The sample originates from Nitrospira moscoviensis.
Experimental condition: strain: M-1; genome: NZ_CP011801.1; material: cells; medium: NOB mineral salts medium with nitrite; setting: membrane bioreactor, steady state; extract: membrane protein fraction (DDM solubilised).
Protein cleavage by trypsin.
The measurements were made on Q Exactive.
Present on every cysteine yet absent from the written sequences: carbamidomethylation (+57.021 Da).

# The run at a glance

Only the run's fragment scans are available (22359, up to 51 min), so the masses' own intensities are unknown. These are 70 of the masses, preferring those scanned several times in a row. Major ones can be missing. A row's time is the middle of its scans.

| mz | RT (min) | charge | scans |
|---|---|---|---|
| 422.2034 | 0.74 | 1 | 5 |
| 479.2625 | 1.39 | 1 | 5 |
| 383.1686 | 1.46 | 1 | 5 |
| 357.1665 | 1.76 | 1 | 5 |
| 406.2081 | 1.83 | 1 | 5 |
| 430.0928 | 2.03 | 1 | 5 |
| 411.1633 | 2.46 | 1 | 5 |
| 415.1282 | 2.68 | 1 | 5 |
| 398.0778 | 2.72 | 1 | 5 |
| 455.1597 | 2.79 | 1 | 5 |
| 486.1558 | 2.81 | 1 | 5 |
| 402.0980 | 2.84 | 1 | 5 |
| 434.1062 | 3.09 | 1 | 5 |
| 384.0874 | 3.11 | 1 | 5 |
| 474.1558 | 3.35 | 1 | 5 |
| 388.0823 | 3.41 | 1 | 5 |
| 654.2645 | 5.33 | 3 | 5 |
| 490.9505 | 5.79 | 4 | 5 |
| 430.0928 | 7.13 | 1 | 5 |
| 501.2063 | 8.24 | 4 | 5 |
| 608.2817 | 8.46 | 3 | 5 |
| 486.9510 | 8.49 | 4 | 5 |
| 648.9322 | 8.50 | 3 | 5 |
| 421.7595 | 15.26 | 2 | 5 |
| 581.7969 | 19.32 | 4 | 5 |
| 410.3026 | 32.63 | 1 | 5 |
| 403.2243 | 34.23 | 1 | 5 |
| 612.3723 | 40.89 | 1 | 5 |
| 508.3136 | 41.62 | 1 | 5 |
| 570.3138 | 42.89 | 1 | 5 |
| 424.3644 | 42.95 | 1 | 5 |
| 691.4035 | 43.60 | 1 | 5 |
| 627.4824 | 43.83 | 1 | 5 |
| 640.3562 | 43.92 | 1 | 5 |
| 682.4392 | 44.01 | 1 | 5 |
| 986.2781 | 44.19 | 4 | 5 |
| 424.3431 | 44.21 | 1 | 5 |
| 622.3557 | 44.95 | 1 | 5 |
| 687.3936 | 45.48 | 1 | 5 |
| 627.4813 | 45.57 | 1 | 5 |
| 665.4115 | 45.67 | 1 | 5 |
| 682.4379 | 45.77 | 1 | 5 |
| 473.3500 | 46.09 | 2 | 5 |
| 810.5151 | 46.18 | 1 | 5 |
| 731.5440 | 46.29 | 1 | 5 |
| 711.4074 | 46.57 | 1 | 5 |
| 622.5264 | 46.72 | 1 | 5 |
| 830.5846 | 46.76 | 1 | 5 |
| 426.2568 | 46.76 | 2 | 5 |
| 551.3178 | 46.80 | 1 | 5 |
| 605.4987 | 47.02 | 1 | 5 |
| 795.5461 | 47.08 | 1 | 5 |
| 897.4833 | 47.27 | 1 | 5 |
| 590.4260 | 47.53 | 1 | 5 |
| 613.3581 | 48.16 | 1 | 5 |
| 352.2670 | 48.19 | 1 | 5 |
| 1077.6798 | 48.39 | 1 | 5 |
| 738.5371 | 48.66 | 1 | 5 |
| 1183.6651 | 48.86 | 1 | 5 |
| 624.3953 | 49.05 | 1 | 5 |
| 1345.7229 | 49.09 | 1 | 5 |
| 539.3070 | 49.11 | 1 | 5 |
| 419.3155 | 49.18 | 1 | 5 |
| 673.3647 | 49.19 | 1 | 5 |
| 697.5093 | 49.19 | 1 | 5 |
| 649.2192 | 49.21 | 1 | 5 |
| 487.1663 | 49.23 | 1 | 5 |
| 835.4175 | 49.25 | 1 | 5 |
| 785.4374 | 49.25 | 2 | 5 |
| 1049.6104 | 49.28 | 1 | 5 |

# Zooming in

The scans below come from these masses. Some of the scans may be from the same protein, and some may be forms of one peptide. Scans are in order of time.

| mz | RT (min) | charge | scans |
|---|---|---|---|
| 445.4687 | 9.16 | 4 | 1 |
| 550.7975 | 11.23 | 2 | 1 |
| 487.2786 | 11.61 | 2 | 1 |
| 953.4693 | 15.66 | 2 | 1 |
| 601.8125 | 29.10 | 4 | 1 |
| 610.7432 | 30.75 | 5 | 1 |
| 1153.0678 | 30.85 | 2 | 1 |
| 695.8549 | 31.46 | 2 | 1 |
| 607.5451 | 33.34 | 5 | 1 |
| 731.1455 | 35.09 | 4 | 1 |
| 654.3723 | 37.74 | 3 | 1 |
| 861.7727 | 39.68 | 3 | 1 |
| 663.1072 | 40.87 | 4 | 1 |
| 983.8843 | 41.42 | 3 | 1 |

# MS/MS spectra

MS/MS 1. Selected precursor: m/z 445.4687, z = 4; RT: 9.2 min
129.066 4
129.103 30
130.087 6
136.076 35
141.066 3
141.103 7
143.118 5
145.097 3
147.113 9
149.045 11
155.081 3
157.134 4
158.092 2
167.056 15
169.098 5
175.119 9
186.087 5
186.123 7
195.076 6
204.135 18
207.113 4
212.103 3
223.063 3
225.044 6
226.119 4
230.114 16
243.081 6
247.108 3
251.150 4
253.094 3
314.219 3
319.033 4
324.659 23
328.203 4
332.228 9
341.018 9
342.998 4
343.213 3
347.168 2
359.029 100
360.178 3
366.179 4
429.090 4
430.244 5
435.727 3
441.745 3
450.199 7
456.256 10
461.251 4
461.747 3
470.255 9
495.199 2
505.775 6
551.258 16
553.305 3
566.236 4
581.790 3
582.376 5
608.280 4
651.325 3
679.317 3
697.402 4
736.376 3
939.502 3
Best hit: TQYGM(ox)TAAGGQDHLKGK (prob. 0.99)
Source protein: Serine-glyoxylate transaminase (sgaA, A0A0K2GGS4)
Interpreted peaks: 129.103 = y1-H2O; 130.087 = y1-NH3; 136.076 = Imm-Y; 147.113 = y1; 186.087 = internal-AGG; 186.123 = y2-H2O; 204.135 = y2; 212.103 = b2-H2O; 230.114 = b2; 314.219 = y3-H2O; 332.228 = y3; 366.179 = internal-DHL; 441.745 = y8(2+); 450.199 = b4; 461.251 = y9-H2O(2+); 461.747 = y9-NH3(2+); 470.255 = y9(2+); 505.775 = y10(2+); 582.376 = y5; 697.402 = y6; 939.502 = y9

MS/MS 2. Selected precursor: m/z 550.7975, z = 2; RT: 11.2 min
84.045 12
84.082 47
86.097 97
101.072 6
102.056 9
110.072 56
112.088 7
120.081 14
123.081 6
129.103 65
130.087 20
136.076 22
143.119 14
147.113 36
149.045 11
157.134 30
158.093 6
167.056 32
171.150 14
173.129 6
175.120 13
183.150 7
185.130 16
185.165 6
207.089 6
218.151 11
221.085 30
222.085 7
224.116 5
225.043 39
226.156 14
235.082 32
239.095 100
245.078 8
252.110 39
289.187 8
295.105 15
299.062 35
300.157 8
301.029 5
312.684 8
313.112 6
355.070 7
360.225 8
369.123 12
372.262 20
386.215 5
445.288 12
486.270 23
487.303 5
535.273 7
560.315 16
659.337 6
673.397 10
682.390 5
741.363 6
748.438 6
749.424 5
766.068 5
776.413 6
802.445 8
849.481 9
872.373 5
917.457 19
Best hit: NHTGFLAAAAK (prob. 0.99)
Source protein: Putative Mannosyltransferase (NITMOv2_3519, A0A0K2GG51)
Interpreted peaks: 84.082 = Imm-K-NH3; 86.097 = Imm-L/I; 110.072 = Imm-H; 120.081 = Imm-F; 129.103 = y1-H2O; 130.087 = y1-NH3; 147.113 = y1; 218.151 = y2; 224.116 = a2; 235.082 = b2-NH3; 252.110 = b2; 289.187 = y3; 360.225 = y4; 741.363 = b7; 748.438 = y8; 849.481 = y9

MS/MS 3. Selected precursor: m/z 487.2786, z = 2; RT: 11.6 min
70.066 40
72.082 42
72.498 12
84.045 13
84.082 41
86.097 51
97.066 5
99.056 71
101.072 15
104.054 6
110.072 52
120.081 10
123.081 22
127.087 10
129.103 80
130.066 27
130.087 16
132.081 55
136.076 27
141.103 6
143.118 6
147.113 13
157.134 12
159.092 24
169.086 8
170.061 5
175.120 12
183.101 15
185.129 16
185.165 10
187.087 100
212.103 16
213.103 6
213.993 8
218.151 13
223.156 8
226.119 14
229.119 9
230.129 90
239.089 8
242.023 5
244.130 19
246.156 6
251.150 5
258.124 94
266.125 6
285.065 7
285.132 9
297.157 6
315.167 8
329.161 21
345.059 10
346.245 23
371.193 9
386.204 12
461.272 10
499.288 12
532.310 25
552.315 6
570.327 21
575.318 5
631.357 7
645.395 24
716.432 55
Best hit: AWALADKAK (prob. 0.99)
Source protein: Serine-glyoxylate transaminase (sgaA, A0A0K2GGS4)
Interpreted peaks: 84.082 = Imm-K-NH3; 86.097 = Imm-L/I; 129.103 = y1-H2O; 130.087 = y1-NH3; 147.113 = y1; 159.092 = Imm-W; 218.151 = y2; 230.129 = a2; 258.124 = b2; 315.167 = internal-ADK; 329.161 = b3; 346.245 = y3; 371.193 = internal-ALAD; 386.204 = internal-ADKA; 461.272 = y4; 532.310 = y5; 645.395 = y6; 716.432 = y7

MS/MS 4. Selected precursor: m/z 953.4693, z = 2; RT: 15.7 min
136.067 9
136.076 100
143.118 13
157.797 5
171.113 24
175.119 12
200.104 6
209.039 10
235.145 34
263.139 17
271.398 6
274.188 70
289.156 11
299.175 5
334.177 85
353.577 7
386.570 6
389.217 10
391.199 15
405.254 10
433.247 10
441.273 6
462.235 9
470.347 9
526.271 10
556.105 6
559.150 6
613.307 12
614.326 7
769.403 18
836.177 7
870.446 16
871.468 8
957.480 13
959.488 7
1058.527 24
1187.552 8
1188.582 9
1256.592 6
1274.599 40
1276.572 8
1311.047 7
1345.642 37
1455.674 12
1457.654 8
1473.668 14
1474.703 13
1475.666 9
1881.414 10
Best hit: AVYVQASETSTGVSHDVR (prob. 0.99)
Source protein: Serine-glyoxylate transaminase (sgaA, A0A0K2GGS4)
Interpreted peaks: 136.076 = Imm-Y; 143.118 = a2; 171.113 = b2; 175.119 = y1; 200.104 = internal-QA; 235.145 = internal-VY-CO; 263.139 = internal-VY; 274.188 = y2; 334.177 = b3; 389.217 = y3; 391.199 = internal-YVQ; 405.254 = a4; 433.247 = b4; 462.235 = internal-YVQA; 526.271 = y4; 613.307 = y5; 614.326 = b6-H2O; 769.403 = y7; 870.446 = y8; 957.480 = y9; 1058.527 = y10; 1187.552 = y11; 1256.592 = y12-H2O; 1274.599 = y12; 1345.642 = y13; 1455.674 = y14-H2O; 1473.668 = y14

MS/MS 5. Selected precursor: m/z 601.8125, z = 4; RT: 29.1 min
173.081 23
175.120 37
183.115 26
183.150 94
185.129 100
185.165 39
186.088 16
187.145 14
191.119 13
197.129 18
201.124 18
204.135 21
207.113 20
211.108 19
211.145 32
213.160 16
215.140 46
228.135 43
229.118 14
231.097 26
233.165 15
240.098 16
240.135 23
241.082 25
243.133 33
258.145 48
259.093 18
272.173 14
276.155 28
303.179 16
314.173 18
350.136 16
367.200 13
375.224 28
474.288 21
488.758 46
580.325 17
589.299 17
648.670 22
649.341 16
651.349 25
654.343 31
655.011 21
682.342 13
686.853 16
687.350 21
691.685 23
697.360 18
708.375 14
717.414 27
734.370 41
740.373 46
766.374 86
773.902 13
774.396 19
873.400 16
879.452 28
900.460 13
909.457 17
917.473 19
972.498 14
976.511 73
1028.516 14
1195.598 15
Best hit: unassigned

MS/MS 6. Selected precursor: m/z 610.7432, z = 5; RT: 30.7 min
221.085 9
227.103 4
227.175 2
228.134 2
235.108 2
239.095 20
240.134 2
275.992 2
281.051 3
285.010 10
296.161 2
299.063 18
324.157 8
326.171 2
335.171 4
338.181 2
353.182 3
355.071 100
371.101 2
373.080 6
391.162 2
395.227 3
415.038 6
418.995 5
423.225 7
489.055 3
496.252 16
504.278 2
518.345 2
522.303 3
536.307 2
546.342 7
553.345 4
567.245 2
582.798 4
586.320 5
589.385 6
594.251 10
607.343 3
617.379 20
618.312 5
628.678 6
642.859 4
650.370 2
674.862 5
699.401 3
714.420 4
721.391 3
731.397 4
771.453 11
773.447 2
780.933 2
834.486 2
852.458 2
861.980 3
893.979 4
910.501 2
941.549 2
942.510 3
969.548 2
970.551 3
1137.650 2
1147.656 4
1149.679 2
Best hit: RYLLAPGPTPVPPEVLLAMARPM(ox)IHHR via the M+1 peak (prob. 0.55); alternatively RYLLAPGPTPVPPEVLLAM(ox)ARPMIHHR via the M+1 peak (prob. 0.40)
Source protein: Serine-glyoxylate transaminase (sgaA, A0A0K2GGS4)
Interpreted peaks for the leading candidate: 296.161 = internal-PTP; 324.157 = internal-PPE; 326.171 = internal-PEV; 353.182 = internal-PGPT; 395.227 = internal-PTPV; 423.225 = internal-VPPE; 518.345 = a4; 536.307 = internal-PPEVL; 546.342 = b4; 582.798 = y9(2+); 586.320 = y10-CH4SO(2+); 589.385 = a5; 617.379 = b5; 618.312 = y10(2+); 628.678 = y16(3+); 642.859 = y11-CH4SO(2+); 674.862 = y11(2+); 699.401 = y12-CH4SO(2+); 714.420 = b6; 731.397 = y12(2+); 771.453 = b7; 780.933 = y13(2+); 861.980 = y15-CH4SO(2+); 893.979 = y15(2+); 910.501 = y25(3+); 942.510 = y16(2+); 969.548 = b9; 970.551 = b9 isotope; 1147.656 = b11-H2O

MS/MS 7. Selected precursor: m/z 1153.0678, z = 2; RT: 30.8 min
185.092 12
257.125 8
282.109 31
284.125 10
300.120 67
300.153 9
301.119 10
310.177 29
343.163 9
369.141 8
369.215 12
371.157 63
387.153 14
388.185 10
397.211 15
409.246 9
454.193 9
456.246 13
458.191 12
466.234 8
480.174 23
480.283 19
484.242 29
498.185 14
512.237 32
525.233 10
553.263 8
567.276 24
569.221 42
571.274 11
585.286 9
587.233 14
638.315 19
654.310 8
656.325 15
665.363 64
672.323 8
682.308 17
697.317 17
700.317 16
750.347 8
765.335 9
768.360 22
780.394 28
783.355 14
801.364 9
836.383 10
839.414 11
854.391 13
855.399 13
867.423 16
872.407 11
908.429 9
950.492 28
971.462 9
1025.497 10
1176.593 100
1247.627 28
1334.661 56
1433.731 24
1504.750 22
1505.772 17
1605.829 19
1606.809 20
Best hit: ESPSDALTAVSAPEGIDGQAVYK (prob. 0.99)
Source protein: Serine-glyoxylate transaminase (sgaA, A0A0K2GGS4)
Interpreted peaks: 185.092 = internal-SP; 257.125 = internal-GQA; 282.109 = internal-PSD-H2O; 284.125 = internal-PEG; 300.120 = internal-PSD; 300.153 = internal-DAL; 310.177 = y2; 343.163 = internal-GIDG; 371.157 = internal-PSDA; 387.153 = internal-SPSD; 397.211 = internal-PEGI; 409.246 = y3; 480.283 = y4; 484.242 = internal-PSDAL; 498.185 = b5-H2O; 512.237 = internal-PEGID; 569.221 = b6-H2O; 585.286 = internal-PSDALT; 587.233 = b6; 665.363 = y6; 672.323 = a7; 682.308 = b7-H2O; 700.317 = b7; 780.394 = y7; 783.355 = b8-H2O; 801.364 = b8; 854.391 = b9-H2O; 855.399 = b9-H2O isotope; 872.407 = b9; 950.492 = y9; 971.462 = b10; 1176.593 = y11; 1247.627 = y12; 1334.661 = y13; 1433.731 = y14; 1605.829 = y16

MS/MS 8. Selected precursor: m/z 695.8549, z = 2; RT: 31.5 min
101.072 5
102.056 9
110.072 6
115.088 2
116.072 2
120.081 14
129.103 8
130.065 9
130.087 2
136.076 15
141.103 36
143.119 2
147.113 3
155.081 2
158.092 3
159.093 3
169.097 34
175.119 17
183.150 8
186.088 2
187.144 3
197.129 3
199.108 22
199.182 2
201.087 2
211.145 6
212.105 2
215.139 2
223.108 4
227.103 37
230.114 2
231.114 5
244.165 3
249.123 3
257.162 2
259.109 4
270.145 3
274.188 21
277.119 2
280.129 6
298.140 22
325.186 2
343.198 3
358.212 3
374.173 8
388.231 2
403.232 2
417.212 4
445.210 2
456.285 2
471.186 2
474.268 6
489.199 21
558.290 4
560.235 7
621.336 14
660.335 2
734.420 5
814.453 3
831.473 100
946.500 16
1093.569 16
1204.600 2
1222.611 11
Best hit: APEFDPIFAEVR (prob. 0.99)
Source protein: Serine-glyoxylate transaminase (sgaA, A0A0K2GGS4)
Interpreted peaks: 102.056 = Imm-E; 120.081 = Imm-F; 141.103 = a2; 158.092 = y1-NH3; 169.097 = b2; 175.119 = y1; 183.150 = internal-PI-CO; 199.108 = internal-PE-CO; 201.087 = internal-AE; 211.145 = internal-PI; 227.103 = internal-PE; 249.123 = internal-EF-CO; 257.162 = y2-NH3; 259.109 = internal-EF-H2O; 270.145 = a3; 274.188 = y2; 277.119 = internal-EF; 280.129 = b3-H2O; 298.140 = b3; 358.212 = internal-PIF; 374.173 = internal-PEF; 403.232 = y3; 417.212 = a4; 445.210 = b4; 474.268 = y4; 489.199 = internal-PEFD; 558.290 = internal-PIFAE; 560.235 = b5; 621.336 = y5; 660.335 = y11(2+); 734.420 = y6; 814.453 = y7-NH3; 831.473 = y7; 946.500 = y8; 1093.569 = y9; 1204.600 = y10-H2O; 1222.611 = y10

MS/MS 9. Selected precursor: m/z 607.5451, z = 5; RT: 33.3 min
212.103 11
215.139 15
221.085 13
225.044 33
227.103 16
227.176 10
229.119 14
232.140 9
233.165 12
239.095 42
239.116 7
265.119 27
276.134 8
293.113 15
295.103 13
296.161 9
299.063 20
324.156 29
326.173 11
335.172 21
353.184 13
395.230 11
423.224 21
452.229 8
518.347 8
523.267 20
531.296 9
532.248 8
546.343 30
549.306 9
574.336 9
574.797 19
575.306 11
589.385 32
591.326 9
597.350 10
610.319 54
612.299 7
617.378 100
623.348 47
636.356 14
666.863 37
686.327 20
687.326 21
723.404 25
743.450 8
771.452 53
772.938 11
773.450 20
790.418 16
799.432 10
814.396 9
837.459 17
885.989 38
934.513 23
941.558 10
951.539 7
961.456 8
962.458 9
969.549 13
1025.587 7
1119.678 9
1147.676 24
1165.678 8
Best hit: RYLLAPGPTPVPPEVLLAMARPMIHHR via the M+1 peak (prob. 0.99)
Source protein: Serine-glyoxylate transaminase (sgaA, A0A0K2GGS4)
Interpreted peaks: 227.103 = internal-PE; 227.176 = internal-LL; 229.119 = internal-EV; 296.161 = internal-PTP; 324.156 = internal-PPE; 326.173 = internal-PEV; 353.184 = internal-PGPT; 395.230 = internal-PTPV; 423.224 = internal-VPPE; 518.347 = a4; 546.343 = b4; 549.306 = internal-PGPTPV; 574.336 = b11-H2O(2+); 574.797 = y9(2+); 589.385 = a5; 610.319 = y10(2+); 617.378 = b5; 623.348 = y16(3+); 666.863 = y11(2+); 723.404 = y12(2+); 771.452 = b7; 772.938 = y13(2+); 790.418 = y6; 837.459 = y14(2+); 885.989 = y15(2+); 934.513 = y16(2+); 941.558 = a9; 951.539 = b9-H2O; 969.549 = b9; 1165.678 = b11

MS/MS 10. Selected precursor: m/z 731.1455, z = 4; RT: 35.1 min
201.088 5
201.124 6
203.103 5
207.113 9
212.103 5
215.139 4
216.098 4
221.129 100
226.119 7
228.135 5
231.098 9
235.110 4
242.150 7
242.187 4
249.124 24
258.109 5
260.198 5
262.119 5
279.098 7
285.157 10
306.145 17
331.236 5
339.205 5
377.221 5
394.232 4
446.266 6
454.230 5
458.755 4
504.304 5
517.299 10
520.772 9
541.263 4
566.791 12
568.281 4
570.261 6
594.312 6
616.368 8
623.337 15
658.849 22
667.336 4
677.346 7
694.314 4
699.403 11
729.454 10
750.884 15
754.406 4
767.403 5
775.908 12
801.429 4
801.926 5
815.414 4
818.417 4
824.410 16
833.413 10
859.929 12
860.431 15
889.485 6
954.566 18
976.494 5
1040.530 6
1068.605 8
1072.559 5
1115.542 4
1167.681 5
Best hit: TFGVQATEIKVEWGHAVNPQLVADALK (prob. 0.90)
Source protein: Serine-glyoxylate transaminase (sgaA, A0A0K2GGS4)
Interpreted peaks: 221.129 = a2; 242.187 = y2-H2O; 249.124 = b2; 258.109 = internal-ADA; 260.198 = y2; 285.157 = internal-GVQ; 306.145 = b3; 331.236 = y3; 339.205 = internal-PQL; 446.266 = y4; 517.299 = y5; 616.368 = y6; 729.454 = y7; 801.429 = y15-NH3(2+); 801.926 = y15-NH3(2+) isotope; 954.566 = y9; 1068.605 = y10; 1167.681 = y11

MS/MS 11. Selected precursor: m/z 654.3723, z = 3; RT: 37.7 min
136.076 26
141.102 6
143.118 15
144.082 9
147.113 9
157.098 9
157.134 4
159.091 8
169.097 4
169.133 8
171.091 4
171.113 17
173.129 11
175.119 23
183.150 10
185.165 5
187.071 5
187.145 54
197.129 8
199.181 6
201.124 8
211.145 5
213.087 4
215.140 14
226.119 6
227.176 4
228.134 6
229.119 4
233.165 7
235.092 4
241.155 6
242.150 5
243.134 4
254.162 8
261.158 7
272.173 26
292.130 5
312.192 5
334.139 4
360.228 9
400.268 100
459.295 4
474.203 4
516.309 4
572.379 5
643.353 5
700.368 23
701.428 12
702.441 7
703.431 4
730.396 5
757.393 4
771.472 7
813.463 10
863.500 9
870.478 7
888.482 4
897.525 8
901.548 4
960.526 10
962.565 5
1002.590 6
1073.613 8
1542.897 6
Best hit: IGLGTEGFILFLGGADPRK (prob. 0.90)
Source protein: Putative Mannosyltransferase (NITMOv2_3519, A0A0K2GG51)
Interpreted peaks: 143.118 = a2; 147.113 = y1; 171.113 = b2; 228.134 = internal-GLG; 334.139 = internal-EGF; 400.268 = y3; 643.353 = y6; 700.368 = y7; 757.393 = b8-H2O; 813.463 = y8; 870.478 = b9-H2O; 888.482 = b9; 960.526 = y9; 1073.613 = y10

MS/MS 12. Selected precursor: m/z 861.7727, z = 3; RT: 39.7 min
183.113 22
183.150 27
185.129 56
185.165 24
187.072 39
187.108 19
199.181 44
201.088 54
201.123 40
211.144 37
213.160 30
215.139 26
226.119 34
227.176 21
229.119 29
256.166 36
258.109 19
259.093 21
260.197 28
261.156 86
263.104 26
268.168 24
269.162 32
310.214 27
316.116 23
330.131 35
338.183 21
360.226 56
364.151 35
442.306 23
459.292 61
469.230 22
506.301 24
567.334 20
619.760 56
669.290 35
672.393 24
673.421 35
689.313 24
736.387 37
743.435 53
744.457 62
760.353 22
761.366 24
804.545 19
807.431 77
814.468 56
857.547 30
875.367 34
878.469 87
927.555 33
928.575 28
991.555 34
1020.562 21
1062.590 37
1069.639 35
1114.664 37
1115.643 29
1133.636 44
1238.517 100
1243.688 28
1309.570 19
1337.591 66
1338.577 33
Best hit: LSHMGYADTFDVIAALAATEM(ox)VLK (prob. 0.99)
Source protein: Serine-glyoxylate transaminase (sgaA, A0A0K2GGS4)
Interpreted peaks: 183.113 = b2-H2O; 201.123 = b2; 256.166 = internal-IAA; 260.197 = y2; 338.183 = b3; 364.151 = internal-DTF; 442.306 = y4-CH4SO; 469.230 = b4; 506.301 = y4; 619.760 = b11(2+); 669.290 = b12(2+); 672.393 = y6-CH4SO; 689.313 = b6; 736.387 = y6; 743.435 = y7-CH4SO; 760.353 = b7; 761.366 = b14(2+); 807.431 = y7; 814.468 = y8-CH4SO; 875.367 = b8; 878.469 = y8; 927.555 = y9-CH4SO; 991.555 = y9; 1062.590 = y10; 1133.636 = y11; 1238.517 = b11; 1337.591 = b12

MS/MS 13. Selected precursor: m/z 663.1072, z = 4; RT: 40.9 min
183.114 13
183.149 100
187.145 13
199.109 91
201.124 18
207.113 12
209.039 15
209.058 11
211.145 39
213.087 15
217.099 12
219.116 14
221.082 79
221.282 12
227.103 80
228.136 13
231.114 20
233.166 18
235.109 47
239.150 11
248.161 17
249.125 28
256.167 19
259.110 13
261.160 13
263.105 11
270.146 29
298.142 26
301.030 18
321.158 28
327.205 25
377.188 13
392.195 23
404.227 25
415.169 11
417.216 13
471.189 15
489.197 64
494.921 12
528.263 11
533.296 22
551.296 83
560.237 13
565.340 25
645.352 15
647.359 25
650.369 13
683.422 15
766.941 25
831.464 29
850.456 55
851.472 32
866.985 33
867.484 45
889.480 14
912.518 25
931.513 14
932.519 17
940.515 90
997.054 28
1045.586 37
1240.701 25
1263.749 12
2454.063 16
Best hit: APEFDPIFAEVREGLKWLFQTR (prob. 0.90)
Source protein: Serine-glyoxylate transaminase (sgaA, A0A0K2GGS4)
Interpreted peaks: 270.146 = a3; 298.142 = b3; 404.227 = y3; 417.216 = y6-NH3(2+); 489.197 = internal-PEFD; 551.296 = y4; 560.237 = b5; 647.359 = y5-NH3; 766.941 = y12(2+); 831.464 = y13(2+); 850.456 = y6; 866.985 = y14(2+); 867.484 = y14(2+) isotope; 931.513 = y15-H2O(2+); 940.515 = y15(2+); 997.054 = y16(2+); 1045.586 = y17(2+)

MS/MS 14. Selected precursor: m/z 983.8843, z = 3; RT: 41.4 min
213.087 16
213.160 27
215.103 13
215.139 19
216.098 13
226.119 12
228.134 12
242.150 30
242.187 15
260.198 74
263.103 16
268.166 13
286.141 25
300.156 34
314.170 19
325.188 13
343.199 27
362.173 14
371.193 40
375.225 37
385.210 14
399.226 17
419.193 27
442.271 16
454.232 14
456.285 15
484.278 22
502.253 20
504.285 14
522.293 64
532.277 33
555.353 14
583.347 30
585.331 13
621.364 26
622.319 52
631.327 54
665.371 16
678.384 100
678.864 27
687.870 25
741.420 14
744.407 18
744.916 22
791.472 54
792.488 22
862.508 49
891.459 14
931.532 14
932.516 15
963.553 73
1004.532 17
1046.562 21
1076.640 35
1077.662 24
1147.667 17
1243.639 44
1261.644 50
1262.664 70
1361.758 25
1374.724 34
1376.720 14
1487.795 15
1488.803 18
Best hit: ALGEIVKGYDNTILVVDAITALGVFDIK via the M+2 peak (prob. 0.99)
Source protein: Serine-glyoxylate transaminase (sgaA, A0A0K2GGS4)
Interpreted peaks: 213.160 = internal-IV; 215.103 = internal-VD; 215.139 = internal-TI; 216.098 = internal-NT; 242.150 = b3; 242.187 = y2-H2O; 260.198 = y2; 263.103 = internal-FD; 286.141 = internal-VDA; 300.156 = internal-LGE; 314.170 = internal-VVD; 343.199 = a4; 362.173 = internal-VFD; 371.193 = b4; 375.225 = y3; 385.210 = internal-VVDA; 399.226 = internal-GEIV; 419.193 = internal-GVFD; 442.271 = internal-NTIL; 456.285 = a5; 484.278 = b5; 504.285 = y4-H2O; 522.293 = y4; 555.353 = a6; 583.347 = b6; 621.364 = y5; 622.319 = b12-H2O(2+); 631.327 = b12(2+); 678.384 = y6; 678.864 = b13-H2O(2+); 687.870 = b13(2+); 744.407 = b14(2+); 791.472 = y7; 862.508 = y8; 931.532 = b9; 963.553 = y9; 1046.562 = b10; 1076.640 = y10; 1147.667 = y11; 1243.639 = b12-H2O; 1261.644 = b12; 1361.758 = y13; 1374.724 = b13; 1487.795 = b14; 1488.803 = b14 isotope

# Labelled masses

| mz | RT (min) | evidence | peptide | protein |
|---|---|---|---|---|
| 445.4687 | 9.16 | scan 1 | TQYGM(ox)TAAGGQDHLKGK | sgaA |
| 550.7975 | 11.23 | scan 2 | NHTGFLAAAAK | Putative Mannosyltransferase (A0A0K2GG51) |
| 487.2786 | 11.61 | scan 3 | AWALADKAK | sgaA |
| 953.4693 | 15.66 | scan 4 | AVYVQASETSTGVSHDVR | sgaA |
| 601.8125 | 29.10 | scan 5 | unassigned | - |
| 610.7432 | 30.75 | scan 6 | RYLLAPGPTPVPPEVLLAMARPM(ox)IHHR via the M+1 peak (site uncertain) | sgaA |
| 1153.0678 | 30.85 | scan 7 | ESPSDALTAVSAPEGIDGQAVYK | sgaA |
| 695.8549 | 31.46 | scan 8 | APEFDPIFAEVR | sgaA |
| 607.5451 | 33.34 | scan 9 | RYLLAPGPTPVPPEVLLAMARPMIHHR via the M+1 peak | sgaA |
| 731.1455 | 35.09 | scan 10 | TFGVQATEIKVEWGHAVNPQLVADALK | sgaA |
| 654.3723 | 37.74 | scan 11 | IGLGTEGFILFLGGADPRK | Putative Mannosyltransferase (A0A0K2GG51) |
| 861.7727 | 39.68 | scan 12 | LSHMGYADTFDVIAALAATEM(ox)VLK | sgaA |
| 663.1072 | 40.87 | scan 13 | APEFDPIFAEVREGLKWLFQTR | sgaA |
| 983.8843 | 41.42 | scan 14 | ALGEIVKGYDNTILVVDAITALGVFDIK via the M+2 peak | sgaA |

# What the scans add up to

- Scans 1, 3, 4, 6, 7, 8, 9, 10, 12, 13 and 14: 10 peptides of Serine-glyoxylate transaminase (sgaA, A0A0K2GGS4). These scans cover residues 4-52, 98-124, 131-176, 208-216, 289-311, 315-331 and 335-358 of its 380 residues.
- Scans 2 and 11: 2 peptides of Putative Mannosyltransferase (NITMOv2_3519, A0A0K2GG51). These scans cover residues 186-215 of its 372 residues.